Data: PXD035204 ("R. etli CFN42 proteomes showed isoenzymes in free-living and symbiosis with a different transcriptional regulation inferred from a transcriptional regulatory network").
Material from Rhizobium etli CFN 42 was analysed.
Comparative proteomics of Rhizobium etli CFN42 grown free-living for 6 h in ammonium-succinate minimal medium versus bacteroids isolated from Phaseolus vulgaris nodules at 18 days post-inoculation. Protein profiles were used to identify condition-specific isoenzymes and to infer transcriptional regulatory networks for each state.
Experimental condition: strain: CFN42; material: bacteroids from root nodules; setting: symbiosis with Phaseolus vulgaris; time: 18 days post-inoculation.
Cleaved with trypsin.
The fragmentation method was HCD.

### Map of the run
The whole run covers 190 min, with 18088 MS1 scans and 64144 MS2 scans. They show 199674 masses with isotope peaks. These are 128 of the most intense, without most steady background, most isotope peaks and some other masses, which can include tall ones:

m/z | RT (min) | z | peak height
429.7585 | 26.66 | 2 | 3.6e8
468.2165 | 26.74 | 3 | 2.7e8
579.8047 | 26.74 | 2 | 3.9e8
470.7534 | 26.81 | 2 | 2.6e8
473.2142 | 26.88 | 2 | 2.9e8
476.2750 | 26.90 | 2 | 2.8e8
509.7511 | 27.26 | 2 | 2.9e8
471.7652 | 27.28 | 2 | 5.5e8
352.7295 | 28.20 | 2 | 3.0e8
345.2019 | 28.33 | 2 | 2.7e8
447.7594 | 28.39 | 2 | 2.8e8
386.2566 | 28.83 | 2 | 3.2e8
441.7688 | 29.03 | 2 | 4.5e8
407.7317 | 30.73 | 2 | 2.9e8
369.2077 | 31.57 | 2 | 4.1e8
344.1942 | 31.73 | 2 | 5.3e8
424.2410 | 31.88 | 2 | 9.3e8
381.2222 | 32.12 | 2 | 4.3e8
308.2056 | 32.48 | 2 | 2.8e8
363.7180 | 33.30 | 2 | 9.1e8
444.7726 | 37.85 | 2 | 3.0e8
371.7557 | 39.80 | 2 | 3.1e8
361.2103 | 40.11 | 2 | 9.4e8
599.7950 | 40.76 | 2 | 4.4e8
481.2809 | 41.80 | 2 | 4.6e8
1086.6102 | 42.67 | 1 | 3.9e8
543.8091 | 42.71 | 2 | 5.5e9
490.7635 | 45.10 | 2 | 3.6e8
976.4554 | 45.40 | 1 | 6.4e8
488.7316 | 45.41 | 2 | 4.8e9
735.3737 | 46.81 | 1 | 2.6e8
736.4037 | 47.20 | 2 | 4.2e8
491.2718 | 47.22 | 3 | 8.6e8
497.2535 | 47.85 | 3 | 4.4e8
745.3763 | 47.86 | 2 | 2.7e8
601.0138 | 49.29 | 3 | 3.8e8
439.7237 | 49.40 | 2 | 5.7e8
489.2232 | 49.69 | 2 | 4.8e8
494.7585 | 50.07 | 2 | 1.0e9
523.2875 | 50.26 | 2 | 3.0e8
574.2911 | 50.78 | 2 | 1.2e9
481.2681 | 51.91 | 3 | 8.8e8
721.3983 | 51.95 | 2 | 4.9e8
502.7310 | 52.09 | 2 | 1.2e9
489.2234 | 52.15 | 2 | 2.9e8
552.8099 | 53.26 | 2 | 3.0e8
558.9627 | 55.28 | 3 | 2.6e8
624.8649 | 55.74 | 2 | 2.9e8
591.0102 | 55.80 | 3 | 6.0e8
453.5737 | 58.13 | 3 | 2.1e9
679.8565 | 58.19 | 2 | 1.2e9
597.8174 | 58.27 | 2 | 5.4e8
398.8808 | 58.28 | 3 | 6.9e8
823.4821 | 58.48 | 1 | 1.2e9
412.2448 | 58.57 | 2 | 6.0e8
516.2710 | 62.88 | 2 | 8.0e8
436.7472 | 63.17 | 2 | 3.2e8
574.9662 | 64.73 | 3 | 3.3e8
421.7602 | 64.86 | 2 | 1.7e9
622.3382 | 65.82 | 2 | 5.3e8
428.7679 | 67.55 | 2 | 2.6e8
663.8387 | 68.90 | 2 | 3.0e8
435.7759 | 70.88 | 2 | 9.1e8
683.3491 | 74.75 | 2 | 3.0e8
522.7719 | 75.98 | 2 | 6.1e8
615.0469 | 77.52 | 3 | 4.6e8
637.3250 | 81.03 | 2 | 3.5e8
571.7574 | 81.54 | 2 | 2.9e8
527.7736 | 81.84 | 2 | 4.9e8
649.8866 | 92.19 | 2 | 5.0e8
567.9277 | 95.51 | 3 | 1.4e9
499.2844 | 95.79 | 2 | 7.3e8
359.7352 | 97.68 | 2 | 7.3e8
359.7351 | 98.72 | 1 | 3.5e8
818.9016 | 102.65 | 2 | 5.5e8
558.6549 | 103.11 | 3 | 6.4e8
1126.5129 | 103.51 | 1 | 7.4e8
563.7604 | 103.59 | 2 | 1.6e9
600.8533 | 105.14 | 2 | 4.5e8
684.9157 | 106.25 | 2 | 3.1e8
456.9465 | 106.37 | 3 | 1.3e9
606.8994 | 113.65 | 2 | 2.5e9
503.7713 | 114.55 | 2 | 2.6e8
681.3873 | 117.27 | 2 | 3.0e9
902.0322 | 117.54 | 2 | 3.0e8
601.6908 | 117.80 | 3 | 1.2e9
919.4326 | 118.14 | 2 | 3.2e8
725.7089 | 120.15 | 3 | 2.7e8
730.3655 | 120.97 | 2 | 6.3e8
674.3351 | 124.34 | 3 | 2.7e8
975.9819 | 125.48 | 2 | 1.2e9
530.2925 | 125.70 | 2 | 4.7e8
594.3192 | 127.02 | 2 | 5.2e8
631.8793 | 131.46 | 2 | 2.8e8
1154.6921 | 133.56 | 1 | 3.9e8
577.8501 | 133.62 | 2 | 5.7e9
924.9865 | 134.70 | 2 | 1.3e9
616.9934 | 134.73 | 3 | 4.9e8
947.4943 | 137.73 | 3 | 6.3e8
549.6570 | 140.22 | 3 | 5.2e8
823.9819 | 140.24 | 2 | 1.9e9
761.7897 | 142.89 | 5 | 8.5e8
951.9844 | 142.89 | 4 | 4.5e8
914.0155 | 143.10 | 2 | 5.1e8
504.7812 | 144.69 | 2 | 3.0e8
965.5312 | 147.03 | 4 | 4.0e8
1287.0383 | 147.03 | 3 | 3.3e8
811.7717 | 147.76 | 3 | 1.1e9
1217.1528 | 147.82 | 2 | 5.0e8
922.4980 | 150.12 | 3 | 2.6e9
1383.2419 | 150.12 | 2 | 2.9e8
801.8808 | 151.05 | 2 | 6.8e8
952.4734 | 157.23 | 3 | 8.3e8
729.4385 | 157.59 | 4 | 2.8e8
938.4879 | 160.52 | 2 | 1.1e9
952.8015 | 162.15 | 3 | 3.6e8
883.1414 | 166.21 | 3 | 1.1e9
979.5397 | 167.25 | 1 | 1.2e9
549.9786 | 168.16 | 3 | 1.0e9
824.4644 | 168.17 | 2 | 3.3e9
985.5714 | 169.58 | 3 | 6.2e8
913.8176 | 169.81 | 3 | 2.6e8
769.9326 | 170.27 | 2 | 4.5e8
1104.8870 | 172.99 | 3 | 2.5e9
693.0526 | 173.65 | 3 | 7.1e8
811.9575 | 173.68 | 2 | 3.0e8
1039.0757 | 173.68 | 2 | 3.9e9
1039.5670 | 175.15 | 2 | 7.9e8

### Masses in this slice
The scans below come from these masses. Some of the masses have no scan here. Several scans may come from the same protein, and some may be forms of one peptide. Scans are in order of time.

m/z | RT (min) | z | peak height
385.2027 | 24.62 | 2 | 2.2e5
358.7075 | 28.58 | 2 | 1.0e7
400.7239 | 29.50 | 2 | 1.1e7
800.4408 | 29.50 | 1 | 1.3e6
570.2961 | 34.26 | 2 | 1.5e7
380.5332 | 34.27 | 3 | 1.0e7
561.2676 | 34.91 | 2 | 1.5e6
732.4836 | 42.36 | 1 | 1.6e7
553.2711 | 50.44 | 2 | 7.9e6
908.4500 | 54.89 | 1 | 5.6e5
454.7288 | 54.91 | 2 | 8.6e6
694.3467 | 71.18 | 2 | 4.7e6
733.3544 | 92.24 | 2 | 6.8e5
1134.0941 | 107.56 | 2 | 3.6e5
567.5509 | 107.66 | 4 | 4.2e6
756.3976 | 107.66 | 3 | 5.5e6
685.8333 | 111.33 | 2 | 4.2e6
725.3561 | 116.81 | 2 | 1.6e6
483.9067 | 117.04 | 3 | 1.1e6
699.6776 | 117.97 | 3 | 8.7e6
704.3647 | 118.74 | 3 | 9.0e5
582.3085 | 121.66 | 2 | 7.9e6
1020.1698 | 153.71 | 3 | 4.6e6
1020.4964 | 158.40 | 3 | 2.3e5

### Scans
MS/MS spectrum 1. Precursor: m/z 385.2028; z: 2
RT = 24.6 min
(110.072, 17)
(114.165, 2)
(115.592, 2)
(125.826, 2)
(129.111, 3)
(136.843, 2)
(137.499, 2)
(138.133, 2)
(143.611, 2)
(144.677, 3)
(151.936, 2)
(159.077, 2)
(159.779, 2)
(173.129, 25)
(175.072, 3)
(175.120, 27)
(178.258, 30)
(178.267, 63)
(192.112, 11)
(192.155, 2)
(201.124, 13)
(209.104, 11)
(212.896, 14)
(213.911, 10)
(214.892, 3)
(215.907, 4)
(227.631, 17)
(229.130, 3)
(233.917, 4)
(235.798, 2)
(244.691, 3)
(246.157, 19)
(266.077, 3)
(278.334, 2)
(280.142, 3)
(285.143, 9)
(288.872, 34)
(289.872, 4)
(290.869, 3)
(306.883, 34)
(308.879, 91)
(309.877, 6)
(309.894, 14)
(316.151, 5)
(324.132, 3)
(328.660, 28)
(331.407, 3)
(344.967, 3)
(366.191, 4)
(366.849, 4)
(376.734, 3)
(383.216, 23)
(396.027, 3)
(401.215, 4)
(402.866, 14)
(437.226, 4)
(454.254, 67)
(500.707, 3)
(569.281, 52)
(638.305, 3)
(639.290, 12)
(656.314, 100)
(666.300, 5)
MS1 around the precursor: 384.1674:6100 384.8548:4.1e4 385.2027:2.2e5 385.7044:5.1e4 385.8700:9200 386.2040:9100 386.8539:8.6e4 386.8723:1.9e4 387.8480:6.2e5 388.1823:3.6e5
Labelled peaks: y(1) +R 175.120; y(2) +A 246.157; y(3) +H 383.216; y(4) +A 454.254; y(4)^2 227.631; y(5) +D 569.281; y(5)^2 285.143; y(6) +S 656.314; y(6)^2 328.660; b(2) +LS 201.124; b(3) +D 316.151; y(2)-17 229.130; y(3)-17 366.191; y(4)-17 437.226; y(6)-18 638.305; y(6)-17 639.290; a(2) 173.129; int. AH 209.104; int. AHA 280.142; int. DAH 324.132; imm(H) 110.072
Peptide call: LSDAHAR [0.99]
From: Hypothetical conserved protein (RHE_CH02340, Q2K7R6)

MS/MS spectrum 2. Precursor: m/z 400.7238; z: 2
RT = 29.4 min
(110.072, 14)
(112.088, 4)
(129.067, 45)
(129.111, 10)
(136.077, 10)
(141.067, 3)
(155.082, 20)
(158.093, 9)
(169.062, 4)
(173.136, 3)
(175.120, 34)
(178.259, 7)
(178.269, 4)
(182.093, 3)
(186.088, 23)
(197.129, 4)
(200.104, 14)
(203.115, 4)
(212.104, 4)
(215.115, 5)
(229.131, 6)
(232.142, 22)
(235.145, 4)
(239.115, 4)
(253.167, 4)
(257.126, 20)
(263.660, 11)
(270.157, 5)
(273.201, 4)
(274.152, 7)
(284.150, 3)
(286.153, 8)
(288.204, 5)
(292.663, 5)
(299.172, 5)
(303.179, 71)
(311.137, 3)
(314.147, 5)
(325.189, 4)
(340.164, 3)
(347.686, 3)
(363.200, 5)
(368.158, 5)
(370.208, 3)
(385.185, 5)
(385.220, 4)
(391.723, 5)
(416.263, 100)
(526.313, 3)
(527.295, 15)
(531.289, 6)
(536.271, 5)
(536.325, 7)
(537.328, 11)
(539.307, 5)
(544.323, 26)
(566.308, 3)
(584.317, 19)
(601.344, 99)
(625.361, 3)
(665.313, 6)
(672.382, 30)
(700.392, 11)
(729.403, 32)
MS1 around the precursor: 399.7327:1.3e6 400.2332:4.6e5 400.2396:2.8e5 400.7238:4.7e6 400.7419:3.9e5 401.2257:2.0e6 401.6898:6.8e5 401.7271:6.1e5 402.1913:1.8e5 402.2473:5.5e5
Labelled peaks: y(1) +R 175.120; y(2) +G 232.142; y(3) +A 303.179; y(4) +I 416.263; y(5) +Q 544.323; y(6) +G 601.344; y(7) +A 672.382; y(8) +G 729.403; b(2) +AG 129.067; b(3) +A 200.104; b(4) +G 257.126; b(5) +Q 385.185; y(1)-17 158.093; y(2)-17 215.115; y(3)-17 286.153; y(5)-17 527.295; y(6)-17 584.317; y(6)-17^2 292.663; b(3)-18 182.093; b(4)-18 239.115; b(5)-17 368.158; a(4) 229.131; int. GQ 186.088; int. GQI 299.172; int. GAGQ 314.147; int. AGQI 370.208; imm(R-17) 112.088
Peptide call: AGAGQIAGR [0.99]
From: Hypothetical conserved protein (RHE_CH02340, Q2K7R6)

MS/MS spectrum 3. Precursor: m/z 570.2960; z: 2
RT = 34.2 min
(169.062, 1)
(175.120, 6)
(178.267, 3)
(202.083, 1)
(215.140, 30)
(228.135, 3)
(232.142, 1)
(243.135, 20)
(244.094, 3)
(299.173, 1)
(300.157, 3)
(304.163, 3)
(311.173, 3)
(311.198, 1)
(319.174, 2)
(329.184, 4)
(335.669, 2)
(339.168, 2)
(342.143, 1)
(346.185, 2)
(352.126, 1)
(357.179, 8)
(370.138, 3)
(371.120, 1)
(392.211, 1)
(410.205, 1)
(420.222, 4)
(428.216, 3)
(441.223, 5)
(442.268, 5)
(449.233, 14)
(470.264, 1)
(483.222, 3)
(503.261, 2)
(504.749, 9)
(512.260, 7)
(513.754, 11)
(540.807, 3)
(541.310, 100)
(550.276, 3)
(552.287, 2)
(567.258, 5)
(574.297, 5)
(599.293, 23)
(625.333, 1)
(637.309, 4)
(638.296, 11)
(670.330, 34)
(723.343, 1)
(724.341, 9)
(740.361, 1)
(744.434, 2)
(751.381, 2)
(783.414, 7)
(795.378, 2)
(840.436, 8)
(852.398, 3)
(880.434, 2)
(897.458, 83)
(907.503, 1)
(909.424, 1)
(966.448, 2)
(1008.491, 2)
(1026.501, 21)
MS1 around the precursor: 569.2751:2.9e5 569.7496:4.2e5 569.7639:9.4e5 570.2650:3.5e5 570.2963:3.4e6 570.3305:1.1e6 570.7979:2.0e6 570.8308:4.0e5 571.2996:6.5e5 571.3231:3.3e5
Labelled peaks: y(1) +R 175.120; y(2) +E 304.163; y(3) +H 441.223; y(4) +A 512.260; y(5) +S 599.293; y(6) +A 670.330; y(6)^2 335.669; y(7) +L 783.414; y(7)^2 392.211; y(8) +G 840.436; y(9) +G 897.458; y(9)^2 449.233; y(10) +E 1026.501; y(10)^2 513.754; b(2) +IE 243.135; b(3) +G 300.157; b(4) +G 357.179; b(5) +L 470.264; y(9)-17 880.434; y(10)-18 1008.491; y(10)-18^2 504.749; b(4)-18 339.168; a(2) 215.140; a(4) 329.184; a(5) 442.268; int. GGL 228.135; int. EGG 244.094; int. GGLA 299.173
Peptide call: IEGGLASAHER [0.99]
From: Hypothetical conserved protein (RHE_CH02340, Q2K7R6)
Likely interfering peptide: GDGGGASSGFGGGR, 2+, precursor 569.75. Ions: y(2) 232.142; y(4) 346.185; y(6) 550.276; y(7) 637.309; y(8) 724.341; y(9) 795.378; y(10) 852.398; y(11) 909.424; y(12) 966.448

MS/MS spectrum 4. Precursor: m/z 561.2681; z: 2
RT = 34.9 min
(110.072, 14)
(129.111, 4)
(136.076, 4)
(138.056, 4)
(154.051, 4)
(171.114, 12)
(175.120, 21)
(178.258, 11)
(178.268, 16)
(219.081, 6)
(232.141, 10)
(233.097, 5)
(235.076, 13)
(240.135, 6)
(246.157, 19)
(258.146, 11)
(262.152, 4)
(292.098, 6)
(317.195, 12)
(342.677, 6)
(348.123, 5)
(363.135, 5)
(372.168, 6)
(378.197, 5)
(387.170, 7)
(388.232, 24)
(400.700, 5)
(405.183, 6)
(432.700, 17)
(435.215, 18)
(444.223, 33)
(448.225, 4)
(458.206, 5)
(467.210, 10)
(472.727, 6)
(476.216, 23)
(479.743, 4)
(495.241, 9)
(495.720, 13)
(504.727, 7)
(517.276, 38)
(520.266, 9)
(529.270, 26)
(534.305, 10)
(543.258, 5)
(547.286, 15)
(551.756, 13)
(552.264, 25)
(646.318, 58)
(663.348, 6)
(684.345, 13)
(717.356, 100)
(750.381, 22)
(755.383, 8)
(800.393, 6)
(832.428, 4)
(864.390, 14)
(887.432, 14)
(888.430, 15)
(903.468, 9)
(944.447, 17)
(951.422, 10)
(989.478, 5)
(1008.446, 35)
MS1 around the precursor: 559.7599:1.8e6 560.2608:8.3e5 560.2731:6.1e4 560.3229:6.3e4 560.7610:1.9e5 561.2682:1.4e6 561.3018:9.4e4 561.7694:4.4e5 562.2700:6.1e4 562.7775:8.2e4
Labelled peaks: y(1) +R 175.120; y(2) +A 246.157; y(3) +A 317.195; y(4) +A 388.232; y(5) +E 517.276; y(6) +E 646.318; y(7) +A 717.356; y(8) +M[Oxidation] 864.390; y(8)^2 432.700; y(9) +S 951.422; y(10) +G 1008.446; y(10)^2 504.727; b(2) +LG 171.114; b(3) +S 258.146; b(4) +M[Oxidation] 405.183; b(5) +A 476.216; y(8)-64 800.393; y(8)-64^2 400.700; y(9)-18^2 467.210; y(10)-64 944.447; y(10)-64^2 472.727; y(10)-18^2 495.720; b(3)-18 240.135; b(4)-18 387.170; b(5)-18 458.206; a(5) 448.225; parent-64^2 529.270; parent-18^2 552.264; int. M[Oxidation]A 219.081; int. SM[Oxidation] 235.076; int. GSM[Oxidation] 292.098; int. M[Oxidation]AE 348.123; int. GSM[Oxidation]A 363.135
Peptide call: LGSM[Oxidation]AEEAAAR [0.99]
From: Hypothetical conserved protein (RHE_CH02340, Q2K7R6)

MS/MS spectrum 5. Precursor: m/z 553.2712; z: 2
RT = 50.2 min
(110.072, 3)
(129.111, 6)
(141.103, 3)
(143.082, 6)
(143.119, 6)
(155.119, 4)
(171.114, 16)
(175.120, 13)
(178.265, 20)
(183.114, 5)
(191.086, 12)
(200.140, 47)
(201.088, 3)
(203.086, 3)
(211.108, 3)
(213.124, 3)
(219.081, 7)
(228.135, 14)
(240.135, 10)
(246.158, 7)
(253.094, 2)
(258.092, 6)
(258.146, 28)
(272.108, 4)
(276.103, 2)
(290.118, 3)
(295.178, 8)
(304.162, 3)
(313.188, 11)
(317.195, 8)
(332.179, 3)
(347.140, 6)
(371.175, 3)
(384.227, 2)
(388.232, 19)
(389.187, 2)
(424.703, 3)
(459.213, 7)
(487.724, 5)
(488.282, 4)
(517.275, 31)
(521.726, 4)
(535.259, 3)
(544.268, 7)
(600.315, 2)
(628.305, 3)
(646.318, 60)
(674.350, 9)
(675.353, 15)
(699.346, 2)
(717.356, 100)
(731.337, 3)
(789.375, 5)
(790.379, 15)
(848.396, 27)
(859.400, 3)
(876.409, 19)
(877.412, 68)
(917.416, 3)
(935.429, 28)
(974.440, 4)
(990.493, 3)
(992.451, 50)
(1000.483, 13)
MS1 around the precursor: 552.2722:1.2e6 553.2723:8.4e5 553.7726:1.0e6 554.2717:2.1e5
Compared with scan 4, this peptide measures about 15.99 Da lighter. Shared peaks include scan 4's b(3), y(1), y(2), y(3), y(4), y(5), y(6) and y(7). Moved by the same mass, divided by the ion's charge: scan 4's b(4) to 389.187, y(8) to 848.396, y(8)^2 to 424.703, y(9) to 935.429, y(10) to 992.451.
Labelled peaks: y(1) +R 175.120; y(2) +A 246.158; y(3) +A 317.195; y(4) +A 388.232; y(5) +E 517.275; y(6) +E 646.318; y(7) +A 717.356; y(8) +M 848.396; y(8)^2 424.703; y(9) +S 935.429; y(10) +G 992.451; b(2) +LG 171.114; b(3) +S 258.146; b(4) +M 389.187; y(6)-18 628.305; y(7)-18 699.346; y(9)-18 917.416; y(9)-18^2 459.213; y(10)-18 974.440; y(10)-18^2 487.724; b(3)-18 240.135; b(4)-18 371.175; a(2) 143.119; parent-18^2 544.268; int. AA 143.082; int. SM-28 191.086; int. AE 201.088; int. MA 203.086; int. SM 219.081; int. GSM-18 258.092; int. SMA-18 272.108; int. GSM 276.103; int. SMA 290.118; int. GSMA 347.140
Peptide call: LGSMAEEAAAR [0.99]
From: Hypothetical conserved protein (RHE_CH02340, Q2K7R6)
Likely interfering peptide: NLSDGEAIER, 2+, precursor 552.27. Ions: b(2) 228.135; y(2) 304.162; y(4) 488.282; y(6) 674.350; y(7) 789.375; y(8) 876.409

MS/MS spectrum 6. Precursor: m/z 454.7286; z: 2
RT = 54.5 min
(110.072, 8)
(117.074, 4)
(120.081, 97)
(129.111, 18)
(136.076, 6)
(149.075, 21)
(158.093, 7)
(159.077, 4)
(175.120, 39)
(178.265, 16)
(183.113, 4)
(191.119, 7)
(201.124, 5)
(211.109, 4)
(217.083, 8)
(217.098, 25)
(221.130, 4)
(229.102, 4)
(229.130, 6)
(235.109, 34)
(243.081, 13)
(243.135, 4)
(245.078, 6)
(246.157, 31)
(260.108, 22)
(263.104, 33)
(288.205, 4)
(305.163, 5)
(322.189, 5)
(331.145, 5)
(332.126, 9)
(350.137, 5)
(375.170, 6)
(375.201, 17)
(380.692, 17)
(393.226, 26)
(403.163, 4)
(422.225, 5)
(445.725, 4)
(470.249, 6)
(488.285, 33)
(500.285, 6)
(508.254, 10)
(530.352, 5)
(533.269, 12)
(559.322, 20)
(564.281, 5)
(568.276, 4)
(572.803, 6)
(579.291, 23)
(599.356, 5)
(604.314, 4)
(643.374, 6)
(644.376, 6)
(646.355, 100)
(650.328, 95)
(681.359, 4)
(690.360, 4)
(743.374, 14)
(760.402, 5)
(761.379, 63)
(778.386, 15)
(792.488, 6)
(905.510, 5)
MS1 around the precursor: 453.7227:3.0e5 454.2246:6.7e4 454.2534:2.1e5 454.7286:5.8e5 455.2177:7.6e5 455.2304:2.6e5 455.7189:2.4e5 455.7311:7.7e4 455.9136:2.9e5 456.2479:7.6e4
Labelled peaks: y(1) +R 175.120; y(2) +A 246.157; y(3) +E 375.201; y(4) +L 488.285; y(5) +A 559.322; y(6) +S 646.355; y(7) +D 761.379; b(2) +FD 263.104; b(3) +S 350.137; y(1)-17 158.093; y(2)-17 229.130; y(7)-18 743.374; b(3)-18 332.126; b(4)-18 403.163; a(2) 235.109; parent-18^2 445.725; int. SA 159.077; int. LE 243.135; imm(F) 120.081
Peptide call: FDSALEAR [0.99]
From: Hypothetical conserved protein (RHE_CH02340, Q2K7R6)
Likely interfering peptide: MQAADAFR, 2+, precursor 455.22. Ions: b(2) 260.108; y(2) 322.189; b(3) 331.145; y(3) 393.226; y(4) 508.254; y(5) 579.291; y(6) 650.328; y(7) 778.386

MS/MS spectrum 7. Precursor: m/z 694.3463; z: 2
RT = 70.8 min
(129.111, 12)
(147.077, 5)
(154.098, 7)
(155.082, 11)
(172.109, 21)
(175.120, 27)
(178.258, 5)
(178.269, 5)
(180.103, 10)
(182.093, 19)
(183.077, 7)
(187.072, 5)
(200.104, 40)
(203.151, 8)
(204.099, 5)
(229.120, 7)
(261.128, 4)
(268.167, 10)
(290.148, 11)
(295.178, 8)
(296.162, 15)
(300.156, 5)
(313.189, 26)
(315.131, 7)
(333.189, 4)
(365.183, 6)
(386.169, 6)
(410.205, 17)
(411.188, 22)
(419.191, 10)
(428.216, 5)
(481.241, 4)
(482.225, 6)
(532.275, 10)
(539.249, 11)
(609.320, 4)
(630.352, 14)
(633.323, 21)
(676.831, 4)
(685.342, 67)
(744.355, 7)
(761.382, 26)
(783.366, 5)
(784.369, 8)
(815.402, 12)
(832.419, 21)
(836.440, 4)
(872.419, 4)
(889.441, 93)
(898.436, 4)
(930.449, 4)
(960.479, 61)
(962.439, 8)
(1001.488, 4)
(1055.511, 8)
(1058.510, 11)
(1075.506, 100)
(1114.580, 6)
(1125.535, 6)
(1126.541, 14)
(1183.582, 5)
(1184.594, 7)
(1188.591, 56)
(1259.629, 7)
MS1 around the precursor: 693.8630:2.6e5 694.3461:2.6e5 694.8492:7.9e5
Labelled peaks: y(1) +R 175.120; y(2) +D 290.148; y(3) +E 419.191; y(4) +L 532.275; y(5) +T 633.323; y(6) +Q 761.382; y(7) +A 832.419; y(8) +G 889.441; y(9) +A 960.479; y(10) +D 1075.506; y(11) +I 1188.591; y(12) +A 1259.629; b(2) +QA 200.104; b(3) +I 313.189; b(4) +D 428.216; y(6)-17 744.355; y(8)-17 872.419; b(2)-18 182.093; b(2)-17 183.077; b(3)-18 295.178; b(3)-17 296.162; b(4)-18 410.205; b(4)-17 411.188; b(5)-18 481.241; b(5)-17 482.225; b(6)-17 539.249; a(2) 172.109; parent-18^2 685.342; int. DA 187.072; int. ID 229.120; int. AID 300.156; int. DAGA 315.131
Peptide call: QAIDAGAQTLEDR [0.99]
From: Hypothetical conserved protein (RHE_CH02340, Q2K7R6)

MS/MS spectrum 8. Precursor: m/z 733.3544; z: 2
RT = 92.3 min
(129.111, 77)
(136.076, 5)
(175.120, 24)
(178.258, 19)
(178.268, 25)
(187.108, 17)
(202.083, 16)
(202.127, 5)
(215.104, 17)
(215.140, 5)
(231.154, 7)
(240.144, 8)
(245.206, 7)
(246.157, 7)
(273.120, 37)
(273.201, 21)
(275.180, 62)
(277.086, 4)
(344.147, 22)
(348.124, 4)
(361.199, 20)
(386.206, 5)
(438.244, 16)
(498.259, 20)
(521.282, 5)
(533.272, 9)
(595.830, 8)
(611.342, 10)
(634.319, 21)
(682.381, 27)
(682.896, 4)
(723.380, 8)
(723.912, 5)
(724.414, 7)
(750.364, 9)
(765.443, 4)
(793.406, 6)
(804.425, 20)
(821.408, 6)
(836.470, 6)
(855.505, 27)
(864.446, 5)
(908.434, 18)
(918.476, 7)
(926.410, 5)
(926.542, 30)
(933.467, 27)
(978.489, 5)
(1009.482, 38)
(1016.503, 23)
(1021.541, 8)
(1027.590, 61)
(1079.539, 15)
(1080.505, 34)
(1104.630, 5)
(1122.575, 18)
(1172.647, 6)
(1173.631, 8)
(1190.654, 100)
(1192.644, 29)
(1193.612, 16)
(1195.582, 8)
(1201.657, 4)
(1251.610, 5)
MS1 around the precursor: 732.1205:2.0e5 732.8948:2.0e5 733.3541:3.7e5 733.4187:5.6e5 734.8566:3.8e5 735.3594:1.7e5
Labelled peaks: y(1) +R 175.120; y(2) +A 246.157; y(5) +SAE 533.272; y(6) +T 634.319; y(8) +AV 804.425; y(9) +E 933.467; y(10) +M[Oxidation] 1080.505; b(2) +SN 202.083; b(3) +A 273.120; b(4) +I 386.206; y(10)-64 1016.503
Peptide call: SNAIM[Oxidation]EAVTSAEAR [0.99]
From: Hypothetical conserved protein (RHE_CH02340, Q2K7R6)

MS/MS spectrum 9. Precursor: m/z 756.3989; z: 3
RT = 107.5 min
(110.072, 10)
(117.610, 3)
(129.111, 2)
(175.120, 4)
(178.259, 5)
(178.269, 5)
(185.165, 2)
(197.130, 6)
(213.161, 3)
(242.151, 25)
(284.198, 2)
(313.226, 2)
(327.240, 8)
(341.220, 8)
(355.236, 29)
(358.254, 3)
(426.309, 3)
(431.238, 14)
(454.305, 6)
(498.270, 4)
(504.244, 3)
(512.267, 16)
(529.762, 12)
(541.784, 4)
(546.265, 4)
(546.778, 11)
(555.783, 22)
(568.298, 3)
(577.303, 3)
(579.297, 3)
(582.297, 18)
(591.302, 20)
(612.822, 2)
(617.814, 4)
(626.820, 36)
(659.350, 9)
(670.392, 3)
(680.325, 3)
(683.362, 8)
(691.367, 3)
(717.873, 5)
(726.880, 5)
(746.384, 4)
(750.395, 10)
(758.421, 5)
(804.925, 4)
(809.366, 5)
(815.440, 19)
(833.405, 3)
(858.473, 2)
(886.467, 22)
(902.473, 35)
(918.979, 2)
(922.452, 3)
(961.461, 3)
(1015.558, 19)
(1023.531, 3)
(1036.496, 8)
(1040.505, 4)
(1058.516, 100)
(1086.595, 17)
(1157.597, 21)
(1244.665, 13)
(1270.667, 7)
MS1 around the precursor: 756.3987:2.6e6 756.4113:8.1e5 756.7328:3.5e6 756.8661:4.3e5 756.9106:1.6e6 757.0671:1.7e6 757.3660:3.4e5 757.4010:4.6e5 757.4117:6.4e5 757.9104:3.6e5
Labelled peaks: y(1) +R 175.120; y(5) 431.238; y(6) +D 546.265; y(7) +L 659.350; y(8) +V 758.421; y(9) +G 815.440; y(10) +S 902.473; y(11) +L 1015.558; y(12) +A 1086.595; y(14) +SA 1244.665; y(15)^2 +H 691.367; b(6) 670.392; b(8) +SE 886.467; b(9) +H 1023.531; b(9)^2 512.267; b(10)^2 +S 555.783; b(11)^2 +A 591.302; b(12)^2 +A 626.820; b(13)^2 +L 683.362; b(14)^2 +S 726.880; b(16)^2 +GV 804.925; b(18)^2 +LD 918.979; b(10)-18^2 546.778; b(11)-18^2 582.297; b(12)-18^2 617.814; b(14)-18^2 717.873; b(15)-18^2 746.384; a(8) 858.473; parent-18^3 750.395; int. VL-28 185.165; int. VL 213.161; imm(H) 110.072
Peptide call: RLESALSEHSAALSGVLDAGGAR [0.99]
From: Hypothetical conserved protein (RHE_CH02340, Q2K7R6)
Likely interfering peptide: AAVIVPQTLDEAER, 2+, precursor 756.41. Ions: b(3) 242.151; b(4) 355.236; b(5) 454.305; y(4) 504.244; y(7) 833.405; y(8) 961.461; y(9) 1058.516; y(11) 1270.667

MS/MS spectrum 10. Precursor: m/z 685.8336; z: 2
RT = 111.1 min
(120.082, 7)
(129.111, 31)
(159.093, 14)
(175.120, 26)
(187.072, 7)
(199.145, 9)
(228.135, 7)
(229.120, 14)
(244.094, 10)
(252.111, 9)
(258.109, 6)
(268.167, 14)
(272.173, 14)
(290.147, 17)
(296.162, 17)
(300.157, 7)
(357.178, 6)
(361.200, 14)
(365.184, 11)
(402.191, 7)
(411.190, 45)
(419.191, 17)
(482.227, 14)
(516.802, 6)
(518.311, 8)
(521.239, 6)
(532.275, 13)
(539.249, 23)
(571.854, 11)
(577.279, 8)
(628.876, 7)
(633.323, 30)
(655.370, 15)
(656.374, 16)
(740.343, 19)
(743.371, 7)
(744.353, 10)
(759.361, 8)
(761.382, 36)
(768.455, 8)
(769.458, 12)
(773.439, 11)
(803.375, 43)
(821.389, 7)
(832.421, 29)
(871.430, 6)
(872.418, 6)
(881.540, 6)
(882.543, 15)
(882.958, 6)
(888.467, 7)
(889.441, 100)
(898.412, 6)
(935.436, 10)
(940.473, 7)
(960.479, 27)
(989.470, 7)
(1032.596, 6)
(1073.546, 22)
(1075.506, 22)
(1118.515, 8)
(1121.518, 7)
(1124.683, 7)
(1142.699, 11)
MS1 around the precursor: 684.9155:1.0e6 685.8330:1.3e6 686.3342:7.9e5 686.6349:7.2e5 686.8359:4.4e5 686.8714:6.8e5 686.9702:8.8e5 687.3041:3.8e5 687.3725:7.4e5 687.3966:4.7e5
Against scan 7, the neutral mass is about 17.03 Da lighter. Recurring here: that scan's y(3), y(4), y(5), y(6), y(7), y(8), y(9) and y(10). Shifted by that mass: scan 7's b(3) to 296.162, b(4) to 411.190.
Labelled peaks: y(1) +R 175.120; y(2) +D 290.147; y(3) +E 419.191; y(4) +L 532.275; y(5) +T 633.323; y(6) +Q 761.382; y(7) +A 832.421; y(8) +G 889.441; y(9) +A 960.479; y(10) +D 1075.506; b(3) +[Gln->pyro-Glu]-QAI 296.162; b(4) +D 411.190; b(5) +A 482.227; b(6) +G 539.249; y(6)-18 743.371; y(6)-17 744.353; y(8)-18 871.430; y(8)-17 872.418; b(6)-18 521.239; b(9)-18 821.389; a(3) 268.167; int. DA 187.072; int. ID 229.120; int. DAG 244.094; int. AID 300.157; int. IDAG 357.178
Peptide call: [Gln->pyro-Glu]-QAIDAGAQTLEDR [0.99]
From: Hypothetical conserved protein (RHE_CH02340, Q2K7R6)

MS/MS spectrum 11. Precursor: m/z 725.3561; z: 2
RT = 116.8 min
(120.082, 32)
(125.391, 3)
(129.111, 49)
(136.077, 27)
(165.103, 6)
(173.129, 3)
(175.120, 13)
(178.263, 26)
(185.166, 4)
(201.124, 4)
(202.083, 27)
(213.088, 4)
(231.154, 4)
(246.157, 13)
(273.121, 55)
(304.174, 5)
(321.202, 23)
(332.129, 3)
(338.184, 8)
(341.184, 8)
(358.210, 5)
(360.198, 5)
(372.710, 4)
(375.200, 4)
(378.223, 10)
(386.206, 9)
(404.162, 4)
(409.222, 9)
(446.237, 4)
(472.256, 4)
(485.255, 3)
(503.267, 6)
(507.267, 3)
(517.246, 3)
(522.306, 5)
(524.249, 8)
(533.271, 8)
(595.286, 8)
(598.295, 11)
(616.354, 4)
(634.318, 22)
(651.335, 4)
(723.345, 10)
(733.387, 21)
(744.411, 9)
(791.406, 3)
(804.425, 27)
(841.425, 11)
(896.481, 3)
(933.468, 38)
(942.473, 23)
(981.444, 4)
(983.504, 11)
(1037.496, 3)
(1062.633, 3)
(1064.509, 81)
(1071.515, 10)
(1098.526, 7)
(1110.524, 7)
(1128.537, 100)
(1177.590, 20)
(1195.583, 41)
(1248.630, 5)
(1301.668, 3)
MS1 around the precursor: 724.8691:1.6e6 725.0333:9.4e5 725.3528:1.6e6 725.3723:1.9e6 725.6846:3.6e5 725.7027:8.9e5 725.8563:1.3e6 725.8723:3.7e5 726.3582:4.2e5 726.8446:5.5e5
Relative to scan 8, this peptide measures about 16.00 Da lighter. Recurring here: that scan's b(3), b(4), y(1), y(2), y(5), y(6), y(8) and y(9). Shifted by that mass: that scan's y(10) to 1064.509.
Labelled peaks: y(1) +R 175.120; y(2) +A 246.157; y(3) +E 375.200; y(4) +A 446.237; y(5) +S 533.271; y(6) +T 634.318; y(7) +V 733.387; y(8) +A 804.425; y(9) +E 933.468; y(10) +M 1064.509; y(11) +I 1177.590; y(12) +A 1248.630; b(2) +SN 202.083; b(3) +A 273.121; b(4) +I 386.206; b(5) +M 517.246; y(10)-17^2 524.249; a(4) 358.210; int. MEA 332.129
Peptide call: SNAIMEAVTSAEAR [0.99]
From: Hypothetical conserved protein (RHE_CH02340, Q2K7R6)

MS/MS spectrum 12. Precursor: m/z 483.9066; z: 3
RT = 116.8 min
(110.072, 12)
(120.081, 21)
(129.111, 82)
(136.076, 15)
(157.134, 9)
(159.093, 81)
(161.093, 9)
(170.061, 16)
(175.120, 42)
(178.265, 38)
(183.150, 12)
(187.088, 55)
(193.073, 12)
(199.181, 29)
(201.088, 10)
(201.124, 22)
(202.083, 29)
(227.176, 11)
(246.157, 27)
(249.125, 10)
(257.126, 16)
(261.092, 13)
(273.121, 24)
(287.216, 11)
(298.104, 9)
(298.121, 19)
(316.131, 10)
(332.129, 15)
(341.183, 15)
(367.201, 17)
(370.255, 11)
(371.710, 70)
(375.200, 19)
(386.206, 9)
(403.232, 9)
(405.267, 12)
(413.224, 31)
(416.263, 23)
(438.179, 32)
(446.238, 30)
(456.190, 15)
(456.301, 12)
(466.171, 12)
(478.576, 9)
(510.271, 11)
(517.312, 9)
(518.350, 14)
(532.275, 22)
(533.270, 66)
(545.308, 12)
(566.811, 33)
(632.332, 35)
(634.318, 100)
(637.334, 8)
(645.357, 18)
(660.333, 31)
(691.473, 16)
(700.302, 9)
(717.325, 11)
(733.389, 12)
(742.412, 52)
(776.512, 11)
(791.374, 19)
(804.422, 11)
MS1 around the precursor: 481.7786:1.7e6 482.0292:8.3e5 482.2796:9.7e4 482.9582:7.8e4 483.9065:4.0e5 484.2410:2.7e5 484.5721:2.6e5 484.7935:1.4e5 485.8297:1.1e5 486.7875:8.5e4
Same neutral mass as scan 11, at another charge and at about the same time. Recurring here: scan 11's y(1), y(2), y(3), y(4), y(5), y(6), y(7) and y(8).
Labelled peaks: y(1) +R 175.120; y(2) +A 246.157; y(3) +E 375.200; y(4) +A 446.238; y(5) +S 533.270; y(6) +T 634.318; y(7) +V 733.389; y(7)^2 367.201; y(8) +A 804.422; b(2) +SN 202.083; b(3) +A 273.121; b(4) +I 386.206; b(7) +MEA 717.325; b(7)-17 700.302; int. MEA 332.129
Peptide call: SNAIMEAVTSAEAR [0.99]
From: Hypothetical conserved protein (RHE_CH02340, Q2K7R6)

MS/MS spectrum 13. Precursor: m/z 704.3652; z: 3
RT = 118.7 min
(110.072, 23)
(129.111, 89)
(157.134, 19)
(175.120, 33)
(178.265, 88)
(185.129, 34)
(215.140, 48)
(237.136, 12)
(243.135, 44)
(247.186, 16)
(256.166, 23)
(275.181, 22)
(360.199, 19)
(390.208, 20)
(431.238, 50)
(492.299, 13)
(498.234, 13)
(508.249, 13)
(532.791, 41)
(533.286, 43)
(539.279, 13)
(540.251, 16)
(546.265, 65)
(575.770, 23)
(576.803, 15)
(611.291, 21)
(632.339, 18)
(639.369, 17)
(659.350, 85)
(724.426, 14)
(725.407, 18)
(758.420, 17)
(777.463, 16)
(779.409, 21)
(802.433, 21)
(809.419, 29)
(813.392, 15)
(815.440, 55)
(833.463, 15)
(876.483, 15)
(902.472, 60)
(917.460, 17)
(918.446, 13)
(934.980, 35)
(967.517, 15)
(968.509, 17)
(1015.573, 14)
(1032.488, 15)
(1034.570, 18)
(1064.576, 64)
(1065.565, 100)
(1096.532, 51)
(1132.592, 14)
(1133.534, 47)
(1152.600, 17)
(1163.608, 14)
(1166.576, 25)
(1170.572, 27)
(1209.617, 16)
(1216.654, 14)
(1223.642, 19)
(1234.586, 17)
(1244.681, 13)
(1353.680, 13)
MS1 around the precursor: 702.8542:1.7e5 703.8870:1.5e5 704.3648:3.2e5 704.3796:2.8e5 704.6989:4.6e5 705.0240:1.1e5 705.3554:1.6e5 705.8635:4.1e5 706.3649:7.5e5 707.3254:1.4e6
Compared with scan 9, the neutral mass is about 156.10 Da lighter. The peaks in common include that scan's y(1), y(5), y(6), y(7), y(8), y(9) and y(10).
Labelled peaks: y(1) +R 175.120; y(4) +GGA 360.199; y(5) +A 431.238; y(6) +D 546.265; y(7) +L 659.350; y(8) +V 758.420; y(9) +G 815.440; y(10) +S 902.472; y(20)^2 934.980; b(2) +LE 243.135; b(11) 1096.532; b(12) +L 1209.617; b(14) +SG 1353.680; a(2) 215.140; int. AAL 256.166; imm(H) 110.072
Peptide call: LESALSEHSAALSGVLDAGGAR [0.99]
From: Hypothetical conserved protein (RHE_CH02340, Q2K7R6)

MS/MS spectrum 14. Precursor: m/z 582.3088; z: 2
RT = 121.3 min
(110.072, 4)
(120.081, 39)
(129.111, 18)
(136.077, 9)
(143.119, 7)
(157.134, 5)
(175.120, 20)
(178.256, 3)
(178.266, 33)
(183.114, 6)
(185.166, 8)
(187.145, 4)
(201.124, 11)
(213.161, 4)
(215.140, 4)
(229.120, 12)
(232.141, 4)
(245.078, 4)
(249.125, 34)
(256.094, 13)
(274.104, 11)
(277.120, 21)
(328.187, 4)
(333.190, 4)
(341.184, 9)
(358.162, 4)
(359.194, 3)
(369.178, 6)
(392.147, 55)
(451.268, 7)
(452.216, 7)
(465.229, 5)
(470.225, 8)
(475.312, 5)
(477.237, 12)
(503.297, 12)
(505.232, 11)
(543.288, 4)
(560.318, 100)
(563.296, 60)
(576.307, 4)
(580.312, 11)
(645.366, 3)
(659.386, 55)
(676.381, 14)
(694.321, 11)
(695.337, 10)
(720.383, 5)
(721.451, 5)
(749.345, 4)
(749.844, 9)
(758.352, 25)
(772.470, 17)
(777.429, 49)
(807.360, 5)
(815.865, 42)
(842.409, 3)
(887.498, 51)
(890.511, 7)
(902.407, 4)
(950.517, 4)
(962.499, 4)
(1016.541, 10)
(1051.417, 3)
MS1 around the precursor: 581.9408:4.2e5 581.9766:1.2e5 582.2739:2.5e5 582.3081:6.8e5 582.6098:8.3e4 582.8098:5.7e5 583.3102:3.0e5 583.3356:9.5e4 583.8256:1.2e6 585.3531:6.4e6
Labelled peaks: y(1) +R 175.120; y(2) +G 232.141; y(3) +T 333.190; y(5) +GL 503.297; y(6) +G 560.318; y(7) +V 659.386; y(8) +L 772.470; y(9) +D 887.498; y(10) +E 1016.541; b(2) +FE 277.120; b(3) +D 392.147; b(4) +L 505.232; y(6)-17 543.288; a(2) 249.125; a(4) 477.237; int. LV-28 185.166; int. LT-28 187.145; int. LV 213.161; int. LT 215.140; int. ED 245.078; int. DLV 328.187; int. EDL 358.162; imm(F) 120.081
Peptide call: FEDLVGGLTGR [0.99]
From: Hypothetical conserved protein (RHE_CH02340, Q2K7R6)
Likely interfering peptide: LDQMREEFDEYLR, 3+, precursor 581.94. Ions: b(2) 229.120; y(3) 451.268; y(4) 580.312; y(5) 695.337; y(6) 842.409; b(7) 902.407

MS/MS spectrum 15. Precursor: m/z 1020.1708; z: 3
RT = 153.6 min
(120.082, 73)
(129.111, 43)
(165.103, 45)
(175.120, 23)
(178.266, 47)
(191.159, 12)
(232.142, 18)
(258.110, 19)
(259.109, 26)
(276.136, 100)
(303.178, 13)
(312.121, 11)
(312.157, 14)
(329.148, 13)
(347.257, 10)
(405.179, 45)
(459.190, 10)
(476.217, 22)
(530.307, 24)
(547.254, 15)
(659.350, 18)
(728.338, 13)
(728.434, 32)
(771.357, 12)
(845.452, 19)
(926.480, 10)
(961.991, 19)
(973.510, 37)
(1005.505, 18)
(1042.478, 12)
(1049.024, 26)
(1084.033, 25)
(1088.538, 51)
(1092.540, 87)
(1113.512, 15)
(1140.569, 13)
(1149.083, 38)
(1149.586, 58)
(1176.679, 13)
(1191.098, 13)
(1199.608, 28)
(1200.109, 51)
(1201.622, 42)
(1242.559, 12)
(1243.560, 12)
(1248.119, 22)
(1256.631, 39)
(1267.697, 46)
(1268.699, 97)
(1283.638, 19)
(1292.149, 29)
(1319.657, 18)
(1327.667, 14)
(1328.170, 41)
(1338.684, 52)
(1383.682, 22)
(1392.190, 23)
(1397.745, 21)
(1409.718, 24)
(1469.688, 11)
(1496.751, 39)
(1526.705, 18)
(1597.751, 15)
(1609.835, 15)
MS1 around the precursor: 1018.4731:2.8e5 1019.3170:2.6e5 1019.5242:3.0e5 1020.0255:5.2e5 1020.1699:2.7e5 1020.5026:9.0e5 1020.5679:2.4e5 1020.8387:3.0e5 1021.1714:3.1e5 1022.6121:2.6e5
Labelled peaks: y(1) +R 175.120; y(2) +G 232.142; y(3) +A 303.178; y(5) +NL 530.307; y(6) +E 659.350; y(8) +SV 845.452; y(9) +Q 973.510; y(10) +D 1088.538; y(11) +L 1201.622; y(12) +H 1338.684; y(13) +A 1409.718; y(14) +S 1496.751; y(15) +L 1609.835; y(17)^2 +QN 926.480; y(18)^2 +A 961.991; y(19)^2 +S 1005.505; y(20)^2 +S 1049.024; y(21)^2 +S 1092.540; y(22)^2 +I 1149.083; y(23)^2 +T 1199.608; y(24)^2 +N 1256.631; y(25)^2 +A 1292.149; y(26)^2 +A 1327.667; y(27)^2 +E 1392.190; b(2) +FQ 276.136; b(3) +E 405.179; b(4) +A 476.217; b(5) +A 547.254; y(21)-17^2 1084.033; y(22)-17^2 1140.569; y(23)-17^2 1191.098; y(24)-17^2 1248.119; y(25)-17^2 1283.638; y(27)-17^2 1383.682; b(2)-17 259.109; b(4)-17 459.190; int. QE 258.110; int. QEA 329.148; imm(F) 120.082; y(22)^2 13C 1149.586; y(23)^2 13C 1200.109; y(26)^2 13C 1328.170
Peptide call: FQEAANTISSSAQNLSAHLDQSVENLAGR [0.99]
From: Hypothetical conserved protein (RHE_CH02340, Q2K7R6)

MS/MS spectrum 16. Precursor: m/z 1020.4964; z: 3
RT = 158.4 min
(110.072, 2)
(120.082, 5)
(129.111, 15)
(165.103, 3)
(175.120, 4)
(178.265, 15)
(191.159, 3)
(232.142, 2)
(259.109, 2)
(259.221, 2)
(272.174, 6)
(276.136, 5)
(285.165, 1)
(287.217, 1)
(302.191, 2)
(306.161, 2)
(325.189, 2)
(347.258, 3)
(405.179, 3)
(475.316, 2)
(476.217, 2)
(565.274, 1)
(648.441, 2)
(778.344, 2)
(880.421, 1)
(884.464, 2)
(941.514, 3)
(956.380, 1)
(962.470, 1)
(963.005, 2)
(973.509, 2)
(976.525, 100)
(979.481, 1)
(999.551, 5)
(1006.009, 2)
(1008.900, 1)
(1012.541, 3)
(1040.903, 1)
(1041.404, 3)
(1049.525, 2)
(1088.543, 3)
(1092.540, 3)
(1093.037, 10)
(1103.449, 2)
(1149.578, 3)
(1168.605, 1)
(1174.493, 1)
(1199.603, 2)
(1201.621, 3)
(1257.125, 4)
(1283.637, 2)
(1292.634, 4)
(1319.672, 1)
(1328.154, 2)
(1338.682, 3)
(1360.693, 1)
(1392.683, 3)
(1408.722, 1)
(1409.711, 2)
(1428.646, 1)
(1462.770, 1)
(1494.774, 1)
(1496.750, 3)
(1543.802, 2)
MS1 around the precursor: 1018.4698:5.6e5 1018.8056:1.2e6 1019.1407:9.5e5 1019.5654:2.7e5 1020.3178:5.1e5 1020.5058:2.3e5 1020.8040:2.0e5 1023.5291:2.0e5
Compared with scan 15, this peptide measures about 0.98 Da heavier. Shared peaks include that scan's y(1), y(2), y(9), y(10), y(11), y(12), y(13) and y(14). Moved by the same mass, divided by the ion's charge: that scan's y(19)^2 to 1006.009, y(20)^2 to 1049.525, y(21)^2 to 1093.037, y(22)^2 to 1149.578, y(24)^2 to 1257.125.
Labelled peaks: y(1) +R 175.120; y(2) +G 232.142; y(9) 973.509; y(10) +D 1088.543; y(11) +L 1201.621; y(12) +H 1338.682; y(13) +A 1409.711; y(14) +S 1496.750; y(19)^2 1006.009; y(20)^2 +S 1049.525; y(21)^2 +S 1093.037; y(22)^2 +I 1149.578; y(24)^2 +NT 1257.125; y(25)^2 +A 1292.634; y(26)^2 +A 1328.154; y(27)^2 +E 1392.683; b(2) +FQ 276.136; b(3) +E 405.179; b(4) +A 476.217; b(9) 962.470; y(25)-18^2 1283.637; b(2)-17 259.109; imm(H) 110.072; imm(F) 120.082
Peptide call: FQEAANTISSSAQN[Deamidated]LSAHLDQSVENLAGR [0.55] or FQEAANTISSSAQ[Deamidated]NLSAHLDQSVENLAGR [0.40]
From: Hypothetical conserved protein (RHE_CH02340, Q2K7R6)

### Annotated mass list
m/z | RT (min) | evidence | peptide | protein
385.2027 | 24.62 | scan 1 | LSDAHAR | Hypothetical conserved protein (Q2K7R6)
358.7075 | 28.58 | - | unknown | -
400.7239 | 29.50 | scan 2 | AGAGQIAGR | Hypothetical conserved protein (Q2K7R6)
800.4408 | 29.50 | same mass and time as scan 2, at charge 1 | AGAGQIAGR | Hypothetical conserved protein (Q2K7R6)
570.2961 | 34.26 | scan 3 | IEGGLASAHER | Hypothetical conserved protein (Q2K7R6)
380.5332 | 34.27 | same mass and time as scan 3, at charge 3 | IEGGLASAHER | Hypothetical conserved protein (Q2K7R6)
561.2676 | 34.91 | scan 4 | LGSM[Oxidation]AEEAAAR | Hypothetical conserved protein (Q2K7R6)
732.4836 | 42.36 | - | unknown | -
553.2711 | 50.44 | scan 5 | LGSMAEEAAAR | Hypothetical conserved protein (Q2K7R6)
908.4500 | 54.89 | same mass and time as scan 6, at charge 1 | FDSALEAR | Hypothetical conserved protein (Q2K7R6)
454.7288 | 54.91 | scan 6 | FDSALEAR | Hypothetical conserved protein (Q2K7R6)
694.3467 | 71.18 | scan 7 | QAIDAGAQTLEDR | Hypothetical conserved protein (Q2K7R6)
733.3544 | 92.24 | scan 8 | SNAIM[Oxidation]EAVTSAEAR | Hypothetical conserved protein (Q2K7R6)
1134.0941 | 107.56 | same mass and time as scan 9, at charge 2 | RLESALSEHSAALSGVLDAGGAR | Hypothetical conserved protein (Q2K7R6)
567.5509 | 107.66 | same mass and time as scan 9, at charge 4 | RLESALSEHSAALSGVLDAGGAR | Hypothetical conserved protein (Q2K7R6)
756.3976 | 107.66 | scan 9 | RLESALSEHSAALSGVLDAGGAR | Hypothetical conserved protein (Q2K7R6)
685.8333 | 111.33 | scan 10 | [Gln->pyro-Glu]-QAIDAGAQTLEDR | Hypothetical conserved protein (Q2K7R6)
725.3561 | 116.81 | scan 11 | SNAIMEAVTSAEAR | Hypothetical conserved protein (Q2K7R6)
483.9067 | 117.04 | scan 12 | SNAIMEAVTSAEAR | Hypothetical conserved protein (Q2K7R6)
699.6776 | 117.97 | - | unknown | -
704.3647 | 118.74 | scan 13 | LESALSEHSAALSGVLDAGGAR | Hypothetical conserved protein (Q2K7R6)
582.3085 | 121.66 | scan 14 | FEDLVGGLTGR | Hypothetical conserved protein (Q2K7R6)
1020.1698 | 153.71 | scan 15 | FQEAANTISSSAQNLSAHLDQSVENLAGR | Hypothetical conserved protein (Q2K7R6)
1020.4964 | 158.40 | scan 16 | FQEAANTISSSAQN[Deamidated]LSAHLDQSVENLAGR (site uncertain) | Hypothetical conserved protein (Q2K7R6)

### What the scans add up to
- Scans 1, 2, 3, 4, 5, 6, 7, 8, 9, 10, 11, 12, 13, 14, 15 and 16: 11 peptides of Hypothetical conserved protein (RHE_CH02340, Q2K7R6). These scans cover residues 1125-1146, 1168-1201, 1206-1234, 1292-1304 and 1307-1344 of its 2324 residues.